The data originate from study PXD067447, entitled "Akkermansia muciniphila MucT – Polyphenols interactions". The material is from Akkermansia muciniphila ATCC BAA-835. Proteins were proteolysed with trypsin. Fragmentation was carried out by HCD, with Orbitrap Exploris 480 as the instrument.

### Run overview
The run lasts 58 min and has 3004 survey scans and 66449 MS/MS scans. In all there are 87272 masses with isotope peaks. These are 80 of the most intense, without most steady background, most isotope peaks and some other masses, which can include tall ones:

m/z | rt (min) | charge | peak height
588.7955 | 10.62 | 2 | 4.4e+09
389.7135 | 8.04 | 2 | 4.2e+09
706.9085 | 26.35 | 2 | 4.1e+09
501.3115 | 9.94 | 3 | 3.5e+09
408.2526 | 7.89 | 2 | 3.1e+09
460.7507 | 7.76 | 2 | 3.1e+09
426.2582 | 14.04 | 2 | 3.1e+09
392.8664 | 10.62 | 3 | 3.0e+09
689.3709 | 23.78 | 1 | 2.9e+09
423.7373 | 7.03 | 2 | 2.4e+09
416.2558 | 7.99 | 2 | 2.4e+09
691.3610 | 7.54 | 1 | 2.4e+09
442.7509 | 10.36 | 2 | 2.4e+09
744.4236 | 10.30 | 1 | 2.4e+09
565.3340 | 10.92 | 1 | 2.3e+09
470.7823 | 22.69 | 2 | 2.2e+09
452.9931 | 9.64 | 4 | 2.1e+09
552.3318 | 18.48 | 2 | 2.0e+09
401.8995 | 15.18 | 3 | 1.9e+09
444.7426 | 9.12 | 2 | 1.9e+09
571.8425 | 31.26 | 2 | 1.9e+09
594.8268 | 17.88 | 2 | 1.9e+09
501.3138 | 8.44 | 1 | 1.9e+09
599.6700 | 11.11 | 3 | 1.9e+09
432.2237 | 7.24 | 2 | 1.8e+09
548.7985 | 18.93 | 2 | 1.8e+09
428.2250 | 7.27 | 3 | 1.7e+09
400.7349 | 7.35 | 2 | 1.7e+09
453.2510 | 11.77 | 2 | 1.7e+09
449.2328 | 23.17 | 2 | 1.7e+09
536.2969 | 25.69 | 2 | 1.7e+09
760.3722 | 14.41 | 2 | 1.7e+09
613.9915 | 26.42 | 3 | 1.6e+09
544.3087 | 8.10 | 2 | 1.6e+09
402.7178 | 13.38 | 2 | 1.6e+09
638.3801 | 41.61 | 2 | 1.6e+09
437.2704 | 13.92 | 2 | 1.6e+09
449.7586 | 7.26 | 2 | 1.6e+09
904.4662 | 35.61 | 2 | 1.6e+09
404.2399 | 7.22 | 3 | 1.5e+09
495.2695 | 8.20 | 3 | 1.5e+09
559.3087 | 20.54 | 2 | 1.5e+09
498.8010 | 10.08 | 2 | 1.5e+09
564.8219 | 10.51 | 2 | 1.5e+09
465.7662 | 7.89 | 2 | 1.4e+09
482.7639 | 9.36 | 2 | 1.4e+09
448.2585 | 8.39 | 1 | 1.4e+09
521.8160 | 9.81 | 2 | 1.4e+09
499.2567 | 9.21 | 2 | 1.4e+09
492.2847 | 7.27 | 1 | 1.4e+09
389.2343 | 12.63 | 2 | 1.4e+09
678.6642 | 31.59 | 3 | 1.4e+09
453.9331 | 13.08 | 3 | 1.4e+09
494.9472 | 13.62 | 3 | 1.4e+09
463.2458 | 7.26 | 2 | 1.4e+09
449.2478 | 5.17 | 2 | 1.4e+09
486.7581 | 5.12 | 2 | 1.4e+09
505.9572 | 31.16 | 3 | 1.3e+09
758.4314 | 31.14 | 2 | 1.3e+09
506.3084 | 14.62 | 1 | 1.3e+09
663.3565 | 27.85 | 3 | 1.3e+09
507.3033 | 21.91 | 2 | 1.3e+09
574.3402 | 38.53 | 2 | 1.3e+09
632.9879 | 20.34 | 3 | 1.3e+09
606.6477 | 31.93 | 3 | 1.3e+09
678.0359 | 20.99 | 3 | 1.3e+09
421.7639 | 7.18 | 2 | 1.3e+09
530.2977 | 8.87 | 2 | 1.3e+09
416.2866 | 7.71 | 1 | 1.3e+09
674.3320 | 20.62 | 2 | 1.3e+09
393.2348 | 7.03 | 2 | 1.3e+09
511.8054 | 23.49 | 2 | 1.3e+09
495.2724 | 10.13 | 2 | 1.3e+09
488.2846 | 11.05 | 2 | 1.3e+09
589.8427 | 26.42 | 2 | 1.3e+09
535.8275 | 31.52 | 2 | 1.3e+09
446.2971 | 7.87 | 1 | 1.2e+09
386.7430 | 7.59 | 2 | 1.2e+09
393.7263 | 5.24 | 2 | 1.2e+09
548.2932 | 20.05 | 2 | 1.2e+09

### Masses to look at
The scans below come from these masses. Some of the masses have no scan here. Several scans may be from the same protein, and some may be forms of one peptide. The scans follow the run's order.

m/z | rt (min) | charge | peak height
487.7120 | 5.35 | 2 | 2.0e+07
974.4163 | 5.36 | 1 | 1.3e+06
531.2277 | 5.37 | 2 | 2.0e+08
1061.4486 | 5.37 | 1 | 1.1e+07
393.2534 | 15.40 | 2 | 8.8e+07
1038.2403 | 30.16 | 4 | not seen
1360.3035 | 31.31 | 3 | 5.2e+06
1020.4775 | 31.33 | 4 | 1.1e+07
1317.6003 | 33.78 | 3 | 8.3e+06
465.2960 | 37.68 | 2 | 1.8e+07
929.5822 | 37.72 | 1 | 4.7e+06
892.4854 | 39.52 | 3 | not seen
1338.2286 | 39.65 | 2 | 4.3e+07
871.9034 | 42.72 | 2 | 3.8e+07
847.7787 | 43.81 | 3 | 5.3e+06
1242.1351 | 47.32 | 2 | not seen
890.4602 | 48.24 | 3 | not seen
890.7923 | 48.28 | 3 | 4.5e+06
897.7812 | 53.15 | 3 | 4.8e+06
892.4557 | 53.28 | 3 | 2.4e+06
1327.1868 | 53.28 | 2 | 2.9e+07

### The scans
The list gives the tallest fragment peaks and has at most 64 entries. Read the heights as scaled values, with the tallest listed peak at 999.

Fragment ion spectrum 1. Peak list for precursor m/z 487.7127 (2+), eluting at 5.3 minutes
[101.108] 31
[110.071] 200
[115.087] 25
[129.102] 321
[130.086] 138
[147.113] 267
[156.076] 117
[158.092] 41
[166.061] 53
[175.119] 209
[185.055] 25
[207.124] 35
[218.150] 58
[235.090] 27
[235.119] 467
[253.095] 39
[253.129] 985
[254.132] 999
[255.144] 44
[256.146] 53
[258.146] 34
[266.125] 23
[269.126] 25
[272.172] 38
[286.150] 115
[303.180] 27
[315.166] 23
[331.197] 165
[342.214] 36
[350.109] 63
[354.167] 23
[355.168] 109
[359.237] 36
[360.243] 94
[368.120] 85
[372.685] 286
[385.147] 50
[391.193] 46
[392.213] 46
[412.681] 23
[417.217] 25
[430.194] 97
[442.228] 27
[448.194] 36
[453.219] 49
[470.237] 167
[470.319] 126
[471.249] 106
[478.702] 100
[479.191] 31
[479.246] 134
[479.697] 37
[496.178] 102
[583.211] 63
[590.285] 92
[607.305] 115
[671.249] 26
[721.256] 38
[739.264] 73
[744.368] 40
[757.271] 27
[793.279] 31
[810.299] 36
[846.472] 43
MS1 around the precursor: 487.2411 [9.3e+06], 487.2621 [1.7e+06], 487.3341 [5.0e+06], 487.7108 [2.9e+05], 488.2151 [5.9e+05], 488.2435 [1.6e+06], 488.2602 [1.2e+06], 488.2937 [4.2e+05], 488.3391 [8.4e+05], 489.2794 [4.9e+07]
Matches: {"DDHQSSSAK": "99%"}
From: Uncharacterized protein (Amuc_0513, B2UNY1)
Marked peaks:
129.102  y1-H2O
372.685  y7^2
147.113  y1
110.071  Imm-H
130.086  y1-NH3
479.246  y5
607.305  y6
496.178  b4
478.702  precursor-H2O^2
430.194  y8^2
368.120  b3
739.264  b7-H2O
350.109  b3-H2O
583.211  b5
218.150  y2
392.213  y4
744.368  y7
810.299  b8-H2O
101.108  Imm-K
757.271  b7

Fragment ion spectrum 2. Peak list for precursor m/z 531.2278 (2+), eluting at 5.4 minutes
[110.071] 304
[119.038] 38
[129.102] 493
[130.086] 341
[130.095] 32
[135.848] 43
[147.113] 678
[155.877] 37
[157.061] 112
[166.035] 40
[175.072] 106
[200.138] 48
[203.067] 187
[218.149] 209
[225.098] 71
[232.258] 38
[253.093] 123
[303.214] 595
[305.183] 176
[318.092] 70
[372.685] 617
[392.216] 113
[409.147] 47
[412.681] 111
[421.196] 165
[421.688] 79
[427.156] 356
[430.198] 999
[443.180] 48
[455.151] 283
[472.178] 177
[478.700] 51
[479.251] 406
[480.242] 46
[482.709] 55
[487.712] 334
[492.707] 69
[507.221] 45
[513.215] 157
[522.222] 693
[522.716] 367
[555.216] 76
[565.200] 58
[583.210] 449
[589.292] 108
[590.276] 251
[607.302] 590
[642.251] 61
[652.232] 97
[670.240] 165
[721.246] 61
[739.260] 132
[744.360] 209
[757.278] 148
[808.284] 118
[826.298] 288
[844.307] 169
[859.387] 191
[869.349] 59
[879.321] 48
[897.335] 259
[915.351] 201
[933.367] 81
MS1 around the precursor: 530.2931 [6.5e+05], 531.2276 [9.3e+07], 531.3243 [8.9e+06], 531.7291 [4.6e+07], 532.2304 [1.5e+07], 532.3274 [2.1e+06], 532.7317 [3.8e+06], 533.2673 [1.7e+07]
Relative to scan 1, the neutral mass is about 87.03 Da heavier. The two peak together, so the shorter may have broken off the longer in the ion source. Shared peaks include scan 1's y1, y2, y4, y5, y6, y7, y7^2 and y8^2. Shifted by that mass: that scan's b3 to 455.151 (b4 here), b4 to 583.210 (b5 here), b5 to 670.240 (b6 here), b7 to 844.307 (b8 here).
Matches: {"SDDHQSSSAK": "99%"}
From: Uncharacterized protein (Amuc_0513, B2UNY1)
Marked peaks:
430.198  y8^2
522.222  precursor-H2O^2
147.113  y1
372.685  y7^2
607.302  y6
129.102  y1-H2O
583.210  b5
479.251  y5
522.716  precursor-NH3^2
427.156  a4
130.086  y1-NH3
487.712  y9^2
110.071  Imm-H
826.298  b8-H2O
455.151  b4
897.335  b9-H2O
590.276  y6-NH3
218.149  y2
744.360  y7
915.351  b9
859.387  y8
203.067  b2
305.183  y3
844.307  b8
421.196  y8-H2O^2
670.240  b6
757.278  b7
739.260  b7-H2O
253.093  internal DH
392.216  y4
589.292  y6-H2O
175.072  a2
652.232  b6-H2O
421.688  y8-NH3^2
555.216  a5
225.098  internal DH-CO
318.092  b3
642.251  a6
565.200  b5-H2O
478.700  y9-H2O^2
200.138  y2-H2O

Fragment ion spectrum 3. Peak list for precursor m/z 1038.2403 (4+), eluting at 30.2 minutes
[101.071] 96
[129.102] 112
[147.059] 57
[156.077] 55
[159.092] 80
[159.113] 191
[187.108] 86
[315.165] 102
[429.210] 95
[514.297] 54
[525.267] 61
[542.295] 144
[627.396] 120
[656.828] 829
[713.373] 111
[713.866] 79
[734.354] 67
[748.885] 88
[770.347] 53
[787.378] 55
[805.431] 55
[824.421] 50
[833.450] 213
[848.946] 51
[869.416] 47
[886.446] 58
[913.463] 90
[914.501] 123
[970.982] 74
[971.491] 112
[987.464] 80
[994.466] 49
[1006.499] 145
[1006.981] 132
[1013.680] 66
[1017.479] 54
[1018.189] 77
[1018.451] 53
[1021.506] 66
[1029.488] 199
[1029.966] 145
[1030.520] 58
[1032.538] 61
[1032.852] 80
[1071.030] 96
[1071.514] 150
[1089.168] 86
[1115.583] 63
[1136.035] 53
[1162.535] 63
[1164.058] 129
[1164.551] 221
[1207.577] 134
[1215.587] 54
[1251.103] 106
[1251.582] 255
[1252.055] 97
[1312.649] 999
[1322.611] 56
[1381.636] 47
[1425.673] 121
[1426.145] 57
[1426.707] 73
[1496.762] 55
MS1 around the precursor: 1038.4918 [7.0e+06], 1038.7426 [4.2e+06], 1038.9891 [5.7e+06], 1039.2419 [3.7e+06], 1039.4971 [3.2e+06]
Matches: {"SVQNLNMVKTWSSC[Propionamide]SSGEEADESIAIPGEDASEPVQRK": "70%", "none of these": "30%"}
From: Uncharacterized protein (Amuc_0513, B2UNY1), if the peptide is right
Marked peaks:
1312.649  y12
656.828  y12^2
1164.551  y22^2 isotope
159.113  a2
1006.499  y19^2
542.295  b5
1207.577  y23^2
1164.058  y22^2
914.501  y8
627.396  y5
129.102  y1-H2O
971.491  y18^2 isotope
713.373  y13^2
1251.103  y24^2
315.165  b3
101.071  Imm-Q
1071.030  y20^2
429.210  b4
913.463  y17^2
748.885  y14^2
187.108  b2
159.092  Imm-W
970.982  y18^2
1115.583  b10
525.267  b5-NH3
886.446  b8
805.431  y15^2
1496.762  y14
787.378  b7
514.297  a5
1215.587  y11
770.347  b7-NH3
848.946  y16^2
1381.636  y26^2
869.416  b8-NH3

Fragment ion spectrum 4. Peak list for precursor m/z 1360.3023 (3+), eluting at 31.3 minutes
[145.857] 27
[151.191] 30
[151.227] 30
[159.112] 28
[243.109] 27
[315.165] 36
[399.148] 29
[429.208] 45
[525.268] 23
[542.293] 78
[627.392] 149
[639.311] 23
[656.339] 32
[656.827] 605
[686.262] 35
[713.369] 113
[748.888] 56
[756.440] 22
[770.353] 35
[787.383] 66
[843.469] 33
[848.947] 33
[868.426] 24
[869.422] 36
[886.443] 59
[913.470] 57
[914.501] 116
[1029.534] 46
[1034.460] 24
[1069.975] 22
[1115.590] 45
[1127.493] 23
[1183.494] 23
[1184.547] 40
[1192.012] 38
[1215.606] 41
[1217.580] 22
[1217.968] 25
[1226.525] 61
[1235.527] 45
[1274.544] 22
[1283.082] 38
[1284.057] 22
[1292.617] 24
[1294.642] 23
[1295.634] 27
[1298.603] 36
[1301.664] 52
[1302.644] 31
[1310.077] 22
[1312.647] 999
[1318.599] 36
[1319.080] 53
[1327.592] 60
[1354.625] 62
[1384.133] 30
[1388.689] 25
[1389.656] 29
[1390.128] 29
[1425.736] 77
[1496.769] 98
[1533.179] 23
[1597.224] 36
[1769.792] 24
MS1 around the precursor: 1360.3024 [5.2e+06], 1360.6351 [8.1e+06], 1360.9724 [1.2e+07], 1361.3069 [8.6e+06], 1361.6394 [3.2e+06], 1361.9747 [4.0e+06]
Matches: {"SVQNLNMVKTWSSCSSGEEADESIAIPGEDASEPVQRK": "99%"}
From: Uncharacterized protein (Amuc_0513, B2UNY1)
Marked peaks:
1312.647  y12
656.827  y12^2
627.392  y5
914.501  y8
713.369  y13^2
1496.769  y14
542.293  b5
1425.736  y13
787.383  b7
1354.625  precursor-NH3^3
1226.525  b23-H2O^2
1327.592  b25^2
886.443  b8
913.470  y17^2
748.888  y14^2
1319.080  b25-NH3^2
1301.664  b11
1029.534  y9
429.208  b4
1235.527  b23^2
1115.590  b10
1215.606  y11
1283.082  b24-H2O^2
1192.012  b22^2
869.422  b8-NH3
1318.599  b25-H2O^2
315.165  b3
1597.224  y30^2
770.353  b7-NH3
848.947  y16^2
843.469  y7
656.339  b6
1384.133  b26^2
399.148  internal PGED
159.112  a2
243.109  internal QN
1295.634  y12-NH3
1388.689  b12
1034.460  b19^2
868.426  b8-H2O
1294.642  y12-H2O
1127.493  b21^2
1183.494  b22-NH3^2
525.268  b5-NH3
1533.179  y29^2
639.311  b6-NH3
756.440  y6
1069.975  b20^2

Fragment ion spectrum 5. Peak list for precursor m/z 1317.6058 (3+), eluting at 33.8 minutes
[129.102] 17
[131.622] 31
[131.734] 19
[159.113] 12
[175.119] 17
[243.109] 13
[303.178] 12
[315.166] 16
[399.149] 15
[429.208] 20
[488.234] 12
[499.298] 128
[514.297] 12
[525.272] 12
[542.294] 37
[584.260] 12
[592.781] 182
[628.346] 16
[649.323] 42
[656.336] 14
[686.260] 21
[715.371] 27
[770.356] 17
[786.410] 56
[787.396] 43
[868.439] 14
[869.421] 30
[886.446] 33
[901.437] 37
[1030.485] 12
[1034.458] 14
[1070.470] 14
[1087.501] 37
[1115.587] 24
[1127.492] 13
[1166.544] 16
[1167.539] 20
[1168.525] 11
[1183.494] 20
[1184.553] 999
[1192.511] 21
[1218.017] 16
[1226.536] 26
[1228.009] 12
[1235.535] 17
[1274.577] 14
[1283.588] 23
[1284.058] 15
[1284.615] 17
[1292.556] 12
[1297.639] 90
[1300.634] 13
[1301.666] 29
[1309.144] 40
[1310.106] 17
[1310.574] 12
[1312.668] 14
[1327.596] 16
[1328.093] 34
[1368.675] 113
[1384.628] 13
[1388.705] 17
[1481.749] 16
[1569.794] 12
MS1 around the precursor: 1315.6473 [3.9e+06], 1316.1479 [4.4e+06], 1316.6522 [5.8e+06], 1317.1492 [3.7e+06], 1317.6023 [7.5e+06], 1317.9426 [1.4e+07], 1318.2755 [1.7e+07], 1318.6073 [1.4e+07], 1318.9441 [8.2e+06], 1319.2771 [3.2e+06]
Relative to scan 4, this peptide measures about 128.09 Da lighter. The peaks in common include that scan's b8, b10, b11, b12, b19^2, b21^2, b23^2 and b25^2. Shifted by that mass: scan 4's y5 to 499.298 (y4 here), y6 to 628.346 (y5 here), y7 to 715.371 (y6 here), y8 to 786.410 (y7 here), y9 to 901.437 (y8 here).
Matches: {"SVQNLNMVKTWSSCSSGEEADESIAIPGEDASEPVQR": "99%"}
From: Uncharacterized protein (Amuc_0513, B2UNY1)
Marked peaks:
1184.553  y11
592.781  y11^2
499.298  y4
1368.675  y13
1297.639  y12
786.410  y7
649.323  y12^2
1087.501  y10
901.437  y8
542.294  b5
1328.093  b25^2 isotope
886.446  b8
869.421  b8-NH3
1301.666  b11
715.371  y6
1115.587  b10
1183.494  b22-NH3^2
429.208  b4
1167.539  y11-H2O isotope
175.119  y1
1388.705  b12
1235.535  b23^2
770.356  b7-NH3
1481.749  y14
1166.544  y11-H2O
1327.596  b25^2
628.346  y5
315.166  b3
399.149  internal PGED
656.336  b6
868.439  b8-H2O
1034.458  b19^2
1070.470  y10-NH3
1127.492  b21^2
243.109  internal QN
1030.485  y9
159.113  a2
514.297  a5
303.178  y2
525.272  b5-NH3

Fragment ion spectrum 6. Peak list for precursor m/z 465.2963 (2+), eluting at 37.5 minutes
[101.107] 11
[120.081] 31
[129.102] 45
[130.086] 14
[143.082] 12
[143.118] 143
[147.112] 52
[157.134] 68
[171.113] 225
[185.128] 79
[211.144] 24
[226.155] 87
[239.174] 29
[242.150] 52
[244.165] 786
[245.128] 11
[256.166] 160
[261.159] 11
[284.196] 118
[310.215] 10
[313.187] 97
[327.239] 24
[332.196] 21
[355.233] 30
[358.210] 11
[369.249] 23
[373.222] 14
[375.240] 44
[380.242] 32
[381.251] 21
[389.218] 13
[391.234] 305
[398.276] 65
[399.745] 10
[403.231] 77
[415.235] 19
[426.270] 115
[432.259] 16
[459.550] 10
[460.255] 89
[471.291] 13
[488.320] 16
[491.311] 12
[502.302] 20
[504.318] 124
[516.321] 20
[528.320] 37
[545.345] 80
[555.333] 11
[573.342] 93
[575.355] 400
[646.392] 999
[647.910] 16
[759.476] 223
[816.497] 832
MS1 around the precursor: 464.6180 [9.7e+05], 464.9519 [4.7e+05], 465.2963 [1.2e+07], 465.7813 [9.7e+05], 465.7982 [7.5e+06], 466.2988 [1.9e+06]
Matches: {"LGIAALFPK": "99%"}
From: Uncharacterized protein (Amuc_0513, B2UNY1)
Marked peaks:
646.392  y6
816.497  y8
244.165  y2
575.355  y5
391.234  y3
171.113  b2
759.476  y7
256.166  internal IAA
143.118  a2
504.318  y4
284.196  b3
426.270  b5
313.187  internal GIAA
226.155  y2-H2O
185.128  internal IA
403.231  internal AALF
157.134  internal IA-CO
398.276  a5
242.150  internal GIA
147.112  y1
129.102  y1-H2O
380.242  y7^2
120.081  Imm-F
355.233  b4
327.239  a4
369.249  internal IAAL
332.196  internal ALF
130.086  y1-NH3
373.222  y3-H2O
143.082  internal AA
245.128  internal FP
101.107  Imm-K
261.159  internal LF
358.210  internal LFP

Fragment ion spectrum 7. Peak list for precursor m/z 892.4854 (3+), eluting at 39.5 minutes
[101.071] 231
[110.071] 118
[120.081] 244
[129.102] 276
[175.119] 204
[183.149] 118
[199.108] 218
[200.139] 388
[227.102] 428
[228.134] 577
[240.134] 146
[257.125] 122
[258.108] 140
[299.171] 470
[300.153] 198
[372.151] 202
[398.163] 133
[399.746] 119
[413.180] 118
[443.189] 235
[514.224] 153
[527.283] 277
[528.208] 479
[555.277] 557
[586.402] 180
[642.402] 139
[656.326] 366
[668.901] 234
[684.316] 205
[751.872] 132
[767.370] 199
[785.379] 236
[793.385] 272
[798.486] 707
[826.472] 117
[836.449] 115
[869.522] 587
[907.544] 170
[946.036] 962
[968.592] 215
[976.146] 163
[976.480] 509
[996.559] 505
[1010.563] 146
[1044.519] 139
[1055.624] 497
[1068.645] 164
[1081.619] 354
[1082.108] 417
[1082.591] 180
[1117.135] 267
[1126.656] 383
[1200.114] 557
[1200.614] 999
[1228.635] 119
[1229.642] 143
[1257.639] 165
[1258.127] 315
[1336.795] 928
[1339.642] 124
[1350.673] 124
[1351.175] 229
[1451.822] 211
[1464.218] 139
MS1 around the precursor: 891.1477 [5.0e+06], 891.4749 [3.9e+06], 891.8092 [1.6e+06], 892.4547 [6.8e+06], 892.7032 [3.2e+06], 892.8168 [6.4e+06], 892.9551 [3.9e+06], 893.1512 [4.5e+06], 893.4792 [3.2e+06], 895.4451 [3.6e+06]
Matches: {"AGQDAAGLTPAASLDPLASVAPDLVAKR": "99%"}
From: Uncharacterized protein (Amuc_0513, B2UNY1)
Marked peaks:
946.036  y19^2
1336.795  y13
798.486  y7
869.522  y8
555.277  internal PAASLD
996.559  y20^2
1055.624  y10
200.139  internal AK
1126.656  y11
1081.619  y22^2
1117.135  y23^2
785.379  b9
443.189  b5
668.901  y13^2
101.071  a2
199.108  internal TP
968.592  y9
1451.822  y14
175.119  y1
372.151  b4
767.370  b9-H2O
586.402  y5
514.224  b6
240.134  internal PAA
258.108  internal DAA
1339.642  b15
257.125  b3
399.746  y7^2
826.472  y16^2

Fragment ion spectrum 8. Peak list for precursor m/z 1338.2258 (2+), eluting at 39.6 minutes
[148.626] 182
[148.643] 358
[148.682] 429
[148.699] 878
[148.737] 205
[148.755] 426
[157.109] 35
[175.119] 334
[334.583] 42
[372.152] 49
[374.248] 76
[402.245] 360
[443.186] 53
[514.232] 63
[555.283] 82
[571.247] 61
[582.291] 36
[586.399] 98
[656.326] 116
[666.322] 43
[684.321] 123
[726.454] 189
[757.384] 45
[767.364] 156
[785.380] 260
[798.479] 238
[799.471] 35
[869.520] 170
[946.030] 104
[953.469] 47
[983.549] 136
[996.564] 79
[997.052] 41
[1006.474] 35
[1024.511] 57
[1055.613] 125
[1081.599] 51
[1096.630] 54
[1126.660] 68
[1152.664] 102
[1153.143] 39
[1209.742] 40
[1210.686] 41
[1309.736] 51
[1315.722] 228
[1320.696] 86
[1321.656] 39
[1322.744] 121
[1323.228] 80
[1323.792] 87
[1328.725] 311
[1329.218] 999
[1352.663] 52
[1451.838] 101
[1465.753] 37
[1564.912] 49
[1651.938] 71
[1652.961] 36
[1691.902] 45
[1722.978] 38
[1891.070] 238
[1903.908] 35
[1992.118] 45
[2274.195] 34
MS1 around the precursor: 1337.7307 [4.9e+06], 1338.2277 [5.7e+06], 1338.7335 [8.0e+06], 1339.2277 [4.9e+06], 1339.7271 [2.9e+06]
The same neutral mass as scan 7, in a different charge state and at about the same time. The peaks in common include that scan's y7, y8, y10, y11, y14, y19^2, y20^2 and y22^2.
Matches: {"AGQDAAGLTPAASLDPLASVAPDLVAKR": "99%"}
From: Uncharacterized protein (Amuc_0513, B2UNY1)
Marked peaks:
1329.218  precursor-H2O^2
175.119  y1
785.380  b9
1891.070  y19
798.479  y7
869.520  y8
767.364  b9-H2O
1055.613  y10
684.321  b8
946.030  y19^2
1152.664  y24^2
1451.838  y14
586.399  y5
996.564  y20^2
374.248  y3
1651.938  y16
1126.660  y11
514.232  b6
571.247  b7
1024.511  b12
443.186  b5
1081.599  y22^2
1564.912  y15
372.152  b4
953.469  b11
1992.118  y20
757.384  a9
666.322  b8-H2O
1321.656  b15-H2O
1722.978  y17
157.109  y1-H2O

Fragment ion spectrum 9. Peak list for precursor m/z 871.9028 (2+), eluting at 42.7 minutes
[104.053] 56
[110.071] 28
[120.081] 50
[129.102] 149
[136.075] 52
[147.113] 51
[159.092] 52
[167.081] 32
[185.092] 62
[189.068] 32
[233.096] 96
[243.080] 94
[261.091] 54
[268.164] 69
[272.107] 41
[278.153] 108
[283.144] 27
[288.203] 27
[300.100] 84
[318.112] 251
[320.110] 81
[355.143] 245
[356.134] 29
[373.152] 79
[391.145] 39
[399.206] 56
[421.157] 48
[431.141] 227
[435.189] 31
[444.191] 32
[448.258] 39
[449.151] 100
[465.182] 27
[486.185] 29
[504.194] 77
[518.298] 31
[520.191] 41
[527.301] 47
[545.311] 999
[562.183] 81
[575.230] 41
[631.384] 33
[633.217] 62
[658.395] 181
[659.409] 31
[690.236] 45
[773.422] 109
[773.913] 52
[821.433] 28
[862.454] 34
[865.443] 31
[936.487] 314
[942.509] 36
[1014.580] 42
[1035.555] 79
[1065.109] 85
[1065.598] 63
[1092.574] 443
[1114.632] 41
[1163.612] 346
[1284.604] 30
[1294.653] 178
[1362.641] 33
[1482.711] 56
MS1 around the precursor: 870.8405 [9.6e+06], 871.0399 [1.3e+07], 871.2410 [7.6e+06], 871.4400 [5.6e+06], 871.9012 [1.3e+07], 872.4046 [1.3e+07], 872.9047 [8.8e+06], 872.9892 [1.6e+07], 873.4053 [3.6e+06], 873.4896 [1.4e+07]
Matches: {"EMGMMAGVYDIPGIMK": "99%"}
From: Uncharacterized protein (Amuc_0513, B2UNY1)
Marked peaks:
545.311  y5
1092.574  y10
1163.612  y11
936.487  y8
318.112  b3
431.141  b4-H2O
658.395  y6
1294.653  y12
129.102  y1-H2O
773.422  y7
278.153  y2
449.151  b4
233.096  a2
243.080  b2-H2O
300.100  b3-H2O
320.110  internal MGM
562.183  b5-H2O
1035.555  y9
268.164  internal IPG
633.217  b6-H2O
399.206  internal PGIM
104.053  Imm-M
1482.711  y14
261.091  b2
136.075  Imm-Y
147.113  y1
421.157  a4
690.236  b7-H2O
448.258  y4
391.145  internal GMMA
189.068  internal MG
435.189  internal GVYD

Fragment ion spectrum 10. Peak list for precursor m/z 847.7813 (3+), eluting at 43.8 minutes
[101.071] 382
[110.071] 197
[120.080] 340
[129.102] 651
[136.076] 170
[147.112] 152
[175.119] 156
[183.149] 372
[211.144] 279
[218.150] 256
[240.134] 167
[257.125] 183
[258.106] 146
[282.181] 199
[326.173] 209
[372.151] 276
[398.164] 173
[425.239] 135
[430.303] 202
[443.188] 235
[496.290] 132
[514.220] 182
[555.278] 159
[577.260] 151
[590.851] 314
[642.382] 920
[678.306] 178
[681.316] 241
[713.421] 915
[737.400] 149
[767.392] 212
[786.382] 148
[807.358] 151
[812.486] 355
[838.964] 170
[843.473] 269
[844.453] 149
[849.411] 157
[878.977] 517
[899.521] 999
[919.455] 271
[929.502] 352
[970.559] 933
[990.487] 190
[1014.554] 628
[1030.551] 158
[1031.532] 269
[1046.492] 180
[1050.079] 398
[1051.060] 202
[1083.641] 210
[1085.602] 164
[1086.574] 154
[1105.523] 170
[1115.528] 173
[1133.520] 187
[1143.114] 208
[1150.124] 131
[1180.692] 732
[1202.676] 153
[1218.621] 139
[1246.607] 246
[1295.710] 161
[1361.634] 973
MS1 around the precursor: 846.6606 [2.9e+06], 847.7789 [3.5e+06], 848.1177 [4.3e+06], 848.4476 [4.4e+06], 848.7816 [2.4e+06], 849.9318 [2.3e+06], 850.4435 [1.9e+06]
Matches: no confident match

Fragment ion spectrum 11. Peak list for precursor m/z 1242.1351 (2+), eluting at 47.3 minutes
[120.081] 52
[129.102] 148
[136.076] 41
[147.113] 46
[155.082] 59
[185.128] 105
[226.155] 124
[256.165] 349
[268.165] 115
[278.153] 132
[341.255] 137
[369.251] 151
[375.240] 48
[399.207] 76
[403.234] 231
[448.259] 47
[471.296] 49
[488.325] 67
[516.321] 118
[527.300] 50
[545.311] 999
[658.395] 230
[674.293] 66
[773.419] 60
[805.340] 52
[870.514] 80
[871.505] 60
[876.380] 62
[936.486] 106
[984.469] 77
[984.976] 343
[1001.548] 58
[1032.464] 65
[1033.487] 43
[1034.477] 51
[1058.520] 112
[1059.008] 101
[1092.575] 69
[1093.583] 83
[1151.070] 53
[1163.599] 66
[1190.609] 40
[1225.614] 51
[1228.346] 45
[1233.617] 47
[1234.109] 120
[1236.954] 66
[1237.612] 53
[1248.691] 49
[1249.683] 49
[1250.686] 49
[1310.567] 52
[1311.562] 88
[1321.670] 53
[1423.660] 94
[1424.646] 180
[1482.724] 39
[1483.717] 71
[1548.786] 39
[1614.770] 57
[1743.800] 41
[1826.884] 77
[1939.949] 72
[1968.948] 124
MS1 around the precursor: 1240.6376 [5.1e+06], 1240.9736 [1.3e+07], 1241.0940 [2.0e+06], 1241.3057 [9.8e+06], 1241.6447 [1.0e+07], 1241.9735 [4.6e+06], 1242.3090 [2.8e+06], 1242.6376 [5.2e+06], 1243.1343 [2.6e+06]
Compared with scan 9, this peptide measures about 740.46 Da heavier. The peaks in common include that scan's y2, y4, y5, y6, y7, y8, y10 and y14. Moved by the same mass: scan 9's b2 to 1001.548 (b9 here).
Matches: {"IAALFPKEMGMMAGVYDIPGIMK": "99%"}
From: Uncharacterized protein (Amuc_0513, B2UNY1)
Marked peaks:
545.311  y5
256.165  b3
403.234  internal AALF
658.395  y6
369.251  b4
129.102  y1-H2O
341.255  a4
278.153  y2
226.155  internal PK
1234.109  precursor-NH3^2 isotope
516.321  b5
268.165  internal IPG
936.486  y8
185.128  b2
1093.583  y10 isotope
870.514  b8
984.469  y18^2
399.207  internal PGIM
1483.717  y14 isotope
1092.575  y10
488.325  a5
773.419  y7
155.082  internal PG
1001.548  b9
120.081  Imm-F
448.259  y4
1233.617  precursor-NH3^2
147.113  y1
136.076  Imm-Y
1482.724  y14

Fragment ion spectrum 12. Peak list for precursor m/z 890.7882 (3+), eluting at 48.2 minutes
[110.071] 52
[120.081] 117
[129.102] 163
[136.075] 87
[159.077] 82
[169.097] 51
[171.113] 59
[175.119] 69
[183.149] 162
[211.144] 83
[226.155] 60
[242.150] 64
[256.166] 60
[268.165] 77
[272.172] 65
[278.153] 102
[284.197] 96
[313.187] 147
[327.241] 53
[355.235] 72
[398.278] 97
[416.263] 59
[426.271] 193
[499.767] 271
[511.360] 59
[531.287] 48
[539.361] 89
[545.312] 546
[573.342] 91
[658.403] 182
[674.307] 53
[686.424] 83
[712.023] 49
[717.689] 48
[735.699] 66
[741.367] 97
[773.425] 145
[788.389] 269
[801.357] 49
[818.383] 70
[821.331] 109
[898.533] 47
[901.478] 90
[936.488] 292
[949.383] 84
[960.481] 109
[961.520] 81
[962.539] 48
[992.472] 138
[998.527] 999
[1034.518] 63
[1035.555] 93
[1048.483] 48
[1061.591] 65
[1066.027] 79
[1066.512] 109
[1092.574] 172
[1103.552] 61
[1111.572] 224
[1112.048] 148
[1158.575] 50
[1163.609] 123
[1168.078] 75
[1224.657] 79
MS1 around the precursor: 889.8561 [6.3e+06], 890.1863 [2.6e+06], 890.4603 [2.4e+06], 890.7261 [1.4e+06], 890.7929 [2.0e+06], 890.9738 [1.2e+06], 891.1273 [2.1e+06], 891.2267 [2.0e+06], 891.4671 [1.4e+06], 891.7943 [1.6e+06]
Matches: {"LGIAALFPKEMGM[Oxidation]MAGVYDIPGIMK with an M+1 precursor": "35%", "LGIAALFPKEMGMM[Oxidation]AGVYDIPGIMK with an M+1 precursor": "35%", "LGIAALFPKEM[Oxidation]GMMAGVYDIPGIMK with an M+1 precursor": "30%"}
The peaks do not settle the modification site.
From: Uncharacterized protein (Amuc_0513, B2UNY1)
Marked peaks under the best match:
545.312  y5
936.488  y8
1111.572  b21^2
426.271  b5
658.403  y6
1092.574  y10
129.102  y1-H2O
313.187  internal GIAA
773.425  y7
992.472  y18^2
1163.609  y11
120.081  Imm-F
960.481  y18-CH4SO^2
278.153  y2
398.278  a5
284.197  b3
1035.555  y9
539.361  b6
136.075  Imm-Y
686.424  b7
268.165  internal IPG
355.235  b4
242.150  internal GIA
256.166  internal IAA
511.360  a6
171.113  b2
327.241  a4

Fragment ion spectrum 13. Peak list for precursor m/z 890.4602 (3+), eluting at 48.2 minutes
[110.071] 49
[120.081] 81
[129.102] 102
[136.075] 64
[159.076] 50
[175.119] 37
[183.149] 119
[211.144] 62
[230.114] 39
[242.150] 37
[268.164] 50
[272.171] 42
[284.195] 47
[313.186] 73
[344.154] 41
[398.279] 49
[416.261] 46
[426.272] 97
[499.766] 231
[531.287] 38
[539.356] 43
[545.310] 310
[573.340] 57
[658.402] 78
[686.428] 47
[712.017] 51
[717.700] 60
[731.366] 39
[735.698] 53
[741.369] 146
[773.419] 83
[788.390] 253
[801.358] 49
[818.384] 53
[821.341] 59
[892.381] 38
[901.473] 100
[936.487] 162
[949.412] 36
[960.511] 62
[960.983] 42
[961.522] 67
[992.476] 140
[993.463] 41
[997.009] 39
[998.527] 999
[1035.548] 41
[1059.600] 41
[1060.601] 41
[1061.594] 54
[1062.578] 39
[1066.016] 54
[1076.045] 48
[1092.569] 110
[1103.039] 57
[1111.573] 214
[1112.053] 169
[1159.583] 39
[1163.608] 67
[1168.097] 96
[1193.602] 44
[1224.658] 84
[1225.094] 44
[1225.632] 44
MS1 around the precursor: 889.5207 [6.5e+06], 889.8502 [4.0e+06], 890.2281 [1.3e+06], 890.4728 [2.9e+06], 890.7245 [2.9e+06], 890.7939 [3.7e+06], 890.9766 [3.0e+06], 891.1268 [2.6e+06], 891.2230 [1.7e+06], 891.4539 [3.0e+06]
Matches: {"LGIAALFPKEMGM[Oxidation]MAGVYDIPGIMK": "35%", "LGIAALFPKEMGMM[Oxidation]AGVYDIPGIMK": "35%", "LGIAALFPKEM[Oxidation]GMMAGVYDIPGIMK": "25%"}
The peaks do not settle the modification site.
From: Uncharacterized protein (Amuc_0513, B2UNY1)
Marked peaks under the best match:
545.310  y5
1111.573  b21^2
936.487  y8
992.476  y18^2
1092.569  y10
129.102  y1-H2O
426.272  b5
773.419  y7
120.081  Imm-F
658.402  y6
313.186  internal GIAA
1163.608  y11
136.075  Imm-Y
1103.039  b21-NH3^2
1066.016  y19^2
268.164  internal IPG
398.279  a5
686.428  b7
284.195  b3
1193.602  y22^2
539.356  b6
1035.548  y9
242.150  internal GIA
Likely interfering peptide: TGANFNNVLDDIHNKLGANAAAILIPIGAEDQLR/4 at m/z 890.47, with b2 159.076, y1 175.119, b3 230.114, y3 416.261, y4 531.287, y6 731.366, y7 788.390, b8 818.384, y8 901.473, y9 998.527

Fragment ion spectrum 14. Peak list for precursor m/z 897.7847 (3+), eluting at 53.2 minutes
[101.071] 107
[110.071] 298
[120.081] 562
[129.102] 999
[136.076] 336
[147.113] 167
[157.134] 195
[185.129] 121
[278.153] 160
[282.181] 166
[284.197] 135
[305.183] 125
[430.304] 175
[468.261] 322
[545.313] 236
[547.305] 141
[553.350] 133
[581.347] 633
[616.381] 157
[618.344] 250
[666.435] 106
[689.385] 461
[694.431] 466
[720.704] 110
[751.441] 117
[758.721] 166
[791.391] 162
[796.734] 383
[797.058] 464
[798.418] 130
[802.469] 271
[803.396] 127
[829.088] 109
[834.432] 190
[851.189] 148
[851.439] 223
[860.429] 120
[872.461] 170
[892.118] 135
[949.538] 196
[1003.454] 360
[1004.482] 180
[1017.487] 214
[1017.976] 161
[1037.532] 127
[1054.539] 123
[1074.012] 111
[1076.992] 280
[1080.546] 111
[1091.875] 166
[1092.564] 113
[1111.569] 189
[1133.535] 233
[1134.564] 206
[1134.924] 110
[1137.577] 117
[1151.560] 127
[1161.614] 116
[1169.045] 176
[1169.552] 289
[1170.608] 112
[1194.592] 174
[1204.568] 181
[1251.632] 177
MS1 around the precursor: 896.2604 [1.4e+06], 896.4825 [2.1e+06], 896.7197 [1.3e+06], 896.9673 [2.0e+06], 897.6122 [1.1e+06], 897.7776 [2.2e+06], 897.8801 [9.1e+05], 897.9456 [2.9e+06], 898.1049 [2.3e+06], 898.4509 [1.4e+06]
Matches: {"LGIAALFPKEMGMM[Oxidation]AGVYDIPGIMK with a sodium ion in place of a proton (+21.982 Da); the site is not settled": "20%", "LGIAALFPKEMGM[Oxidation]MAGVYDIPGIMK plus a sodium ion in place of a proton (+21.982 Da), site not determined": "10%", "LGIAALFPKEM[Oxidation]GMMAGVYDIPGIMK with a sodium ion in place of a proton (+21.982 Da); the site is not settled": "5%", "none of these": "65%"}
The peaks do not settle the modification site.
From: Uncharacterized protein (Amuc_0513, B2UNY1), if the peptide is right
Marked peaks under the best match:
129.102  y1-H2O
120.081  Imm-F
1003.454  y18^2
136.076  Imm-Y
1169.552  y21^2 isotope
1076.992  y19^2
545.313  y5
1133.535  y20^2
1017.487  b19^2
1204.568  y22^2
1169.045  y21^2
147.113  y1
791.391  b15-H2O^2
278.153  y2
892.118  precursor-NH3^3
284.197  b3
1092.564  y10
1074.012  b20^2

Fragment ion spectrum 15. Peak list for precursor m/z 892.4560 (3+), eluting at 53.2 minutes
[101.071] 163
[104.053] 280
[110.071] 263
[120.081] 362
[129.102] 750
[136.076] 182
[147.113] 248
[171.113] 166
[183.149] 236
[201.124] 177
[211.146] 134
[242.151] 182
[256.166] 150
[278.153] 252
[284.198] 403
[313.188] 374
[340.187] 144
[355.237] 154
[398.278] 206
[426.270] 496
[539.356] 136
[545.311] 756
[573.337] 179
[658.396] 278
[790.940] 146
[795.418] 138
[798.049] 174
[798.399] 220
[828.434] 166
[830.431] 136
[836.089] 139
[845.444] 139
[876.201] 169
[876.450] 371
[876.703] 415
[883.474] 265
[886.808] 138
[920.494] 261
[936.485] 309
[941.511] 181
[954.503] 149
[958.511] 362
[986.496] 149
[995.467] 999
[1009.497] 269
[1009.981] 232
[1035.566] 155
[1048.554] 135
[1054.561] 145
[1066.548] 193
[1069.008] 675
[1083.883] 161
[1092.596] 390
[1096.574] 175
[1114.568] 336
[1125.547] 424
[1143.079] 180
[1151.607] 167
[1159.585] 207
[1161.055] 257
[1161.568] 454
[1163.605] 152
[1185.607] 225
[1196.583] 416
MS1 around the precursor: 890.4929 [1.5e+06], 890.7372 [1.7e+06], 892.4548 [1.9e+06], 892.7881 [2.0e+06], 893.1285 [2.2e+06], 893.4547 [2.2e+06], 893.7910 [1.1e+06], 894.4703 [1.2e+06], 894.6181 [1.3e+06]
Compared with scan 11, this peptide measures about 192.09 Da heavier. Recurring here: scan 11's y1, y2, y5, y6, y8 and y10.
Matches: {"LGIAALFPKEMGMMAGVYDIPGIMK plus a sodium ion in place of a proton (+21.982 Da), site not determined": "90%"}
From: Uncharacterized protein (Amuc_0513, B2UNY1)
Marked peaks:
995.467  y18^2
545.311  y5
129.102  y1-H2O
1069.008  y19^2
426.270  b5
1125.547  y20^2
1196.583  y22^2
284.198  b3
1092.596  y10
313.188  internal GIAA
120.081  Imm-F
1114.568  b21^2
936.485  y8
104.053  Imm-M
658.396  y6
1009.497  b19^2
1161.055  y21^2
278.153  y2
147.113  y1
183.149  internal IP-CO
398.278  a5
136.076  Imm-Y
242.151  internal GIA
1143.079  b22^2
171.113  b2
1035.566  y9
355.237  b4
1163.605  y11
256.166  internal IAA
539.356  b6
211.146  internal IP

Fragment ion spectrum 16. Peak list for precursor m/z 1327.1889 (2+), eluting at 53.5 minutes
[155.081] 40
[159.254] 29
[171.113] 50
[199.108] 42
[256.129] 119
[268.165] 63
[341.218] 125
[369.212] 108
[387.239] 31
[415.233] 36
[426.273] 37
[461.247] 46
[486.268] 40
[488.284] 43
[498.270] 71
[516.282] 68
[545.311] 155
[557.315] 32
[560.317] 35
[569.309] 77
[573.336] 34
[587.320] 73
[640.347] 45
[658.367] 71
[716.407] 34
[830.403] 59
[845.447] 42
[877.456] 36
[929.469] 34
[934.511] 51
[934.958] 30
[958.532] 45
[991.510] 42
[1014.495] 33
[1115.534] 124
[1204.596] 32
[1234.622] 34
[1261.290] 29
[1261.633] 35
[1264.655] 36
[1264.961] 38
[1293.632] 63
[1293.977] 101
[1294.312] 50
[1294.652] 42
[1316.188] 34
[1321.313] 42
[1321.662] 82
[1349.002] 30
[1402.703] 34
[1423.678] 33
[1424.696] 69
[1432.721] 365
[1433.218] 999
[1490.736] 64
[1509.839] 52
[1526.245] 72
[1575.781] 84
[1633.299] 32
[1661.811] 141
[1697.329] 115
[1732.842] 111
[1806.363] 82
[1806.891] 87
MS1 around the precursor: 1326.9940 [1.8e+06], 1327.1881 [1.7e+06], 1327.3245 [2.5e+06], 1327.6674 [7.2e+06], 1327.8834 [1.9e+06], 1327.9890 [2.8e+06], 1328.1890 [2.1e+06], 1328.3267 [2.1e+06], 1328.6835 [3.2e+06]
Relative to scan 15, this peptide measures about 21.98 Da lighter. Recurring here: that scan's b2, b5 and y5.
Matches: {"LGIAALFPKEMGMMAGVYDIPGIMK": "60%", "none of these": "40%"}
From: Uncharacterized protein (Amuc_0513, B2UNY1), if the peptide is right
Marked peaks:
545.311  y5
171.113  b2
1294.652  y12
426.273  b5
1261.633  y24-H2O^2
Likely interfering peptide: TPGLFAAGDVADPHYRQAISSAGMGCSAAIEAERYLLGL/3 at m/z 1326.99, with b2 199.108, b3 256.129, b4 369.212, b5 516.282, b6 587.320, b9 830.403, b10 929.469, b12 1115.534

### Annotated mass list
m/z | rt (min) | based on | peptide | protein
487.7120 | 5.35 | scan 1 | DDHQSSSAK | Uncharacterized protein (B2UNY1)
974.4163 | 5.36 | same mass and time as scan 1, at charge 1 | DDHQSSSAK | Uncharacterized protein (B2UNY1)
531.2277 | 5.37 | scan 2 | SDDHQSSSAK | Uncharacterized protein (B2UNY1)
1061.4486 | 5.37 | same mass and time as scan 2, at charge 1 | SDDHQSSSAK | Uncharacterized protein (B2UNY1)
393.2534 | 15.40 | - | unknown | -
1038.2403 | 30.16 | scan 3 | SVQNLNMVKTWSSC[Propionamide]SSGEEADESIAIPGEDASEPVQRK (uncertain) | Uncharacterized protein (B2UNY1), if the peptide is right
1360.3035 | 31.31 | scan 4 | SVQNLNMVKTWSSCSSGEEADESIAIPGEDASEPVQRK | Uncharacterized protein (B2UNY1)
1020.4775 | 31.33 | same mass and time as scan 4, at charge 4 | SVQNLNMVKTWSSCSSGEEADESIAIPGEDASEPVQRK | Uncharacterized protein (B2UNY1)
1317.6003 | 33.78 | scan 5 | SVQNLNMVKTWSSCSSGEEADESIAIPGEDASEPVQR | Uncharacterized protein (B2UNY1)
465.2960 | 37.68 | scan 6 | LGIAALFPK | Uncharacterized protein (B2UNY1)
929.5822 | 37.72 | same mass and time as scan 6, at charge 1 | LGIAALFPK | Uncharacterized protein (B2UNY1)
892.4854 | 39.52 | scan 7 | AGQDAAGLTPAASLDPLASVAPDLVAKR | Uncharacterized protein (B2UNY1)
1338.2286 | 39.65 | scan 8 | AGQDAAGLTPAASLDPLASVAPDLVAKR | Uncharacterized protein (B2UNY1)
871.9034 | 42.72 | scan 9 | EMGMMAGVYDIPGIMK | Uncharacterized protein (B2UNY1)
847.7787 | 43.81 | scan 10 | unknown | -
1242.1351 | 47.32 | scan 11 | IAALFPKEMGMMAGVYDIPGIMK | Uncharacterized protein (B2UNY1)
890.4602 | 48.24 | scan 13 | LGIAALFPKEMGM[Oxidation]MAGVYDIPGIMK (site uncertain) | Uncharacterized protein (B2UNY1)
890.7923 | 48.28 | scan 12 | LGIAALFPKEMGM[Oxidation]MAGVYDIPGIMK with an M+1 precursor (site uncertain) | Uncharacterized protein (B2UNY1)
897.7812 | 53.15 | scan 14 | LGIAALFPKEMGMM[Oxidation]AGVYDIPGIMK with a sodium ion in place of a proton (+21.982 Da); the site is not settled (only a guess) | Uncharacterized protein (B2UNY1), if the peptide is right
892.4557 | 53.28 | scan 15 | LGIAALFPKEMGMMAGVYDIPGIMK plus a sodium ion in place of a proton (+21.982 Da), site not determined | Uncharacterized protein (B2UNY1)
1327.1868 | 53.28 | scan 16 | LGIAALFPKEMGMMAGVYDIPGIMK (uncertain) | Uncharacterized protein (B2UNY1), if the peptide is right

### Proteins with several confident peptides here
- Scans 1, 2, 4, 5, 6, 7, 8, 9, 11, 12, 13 and 15: 9 peptides of Uncharacterized protein (Amuc_0513, B2UNY1). These scans cover residues 22-59 and 63-125 of its 733 residues. Scans 3, 14 and 16 may belong here too.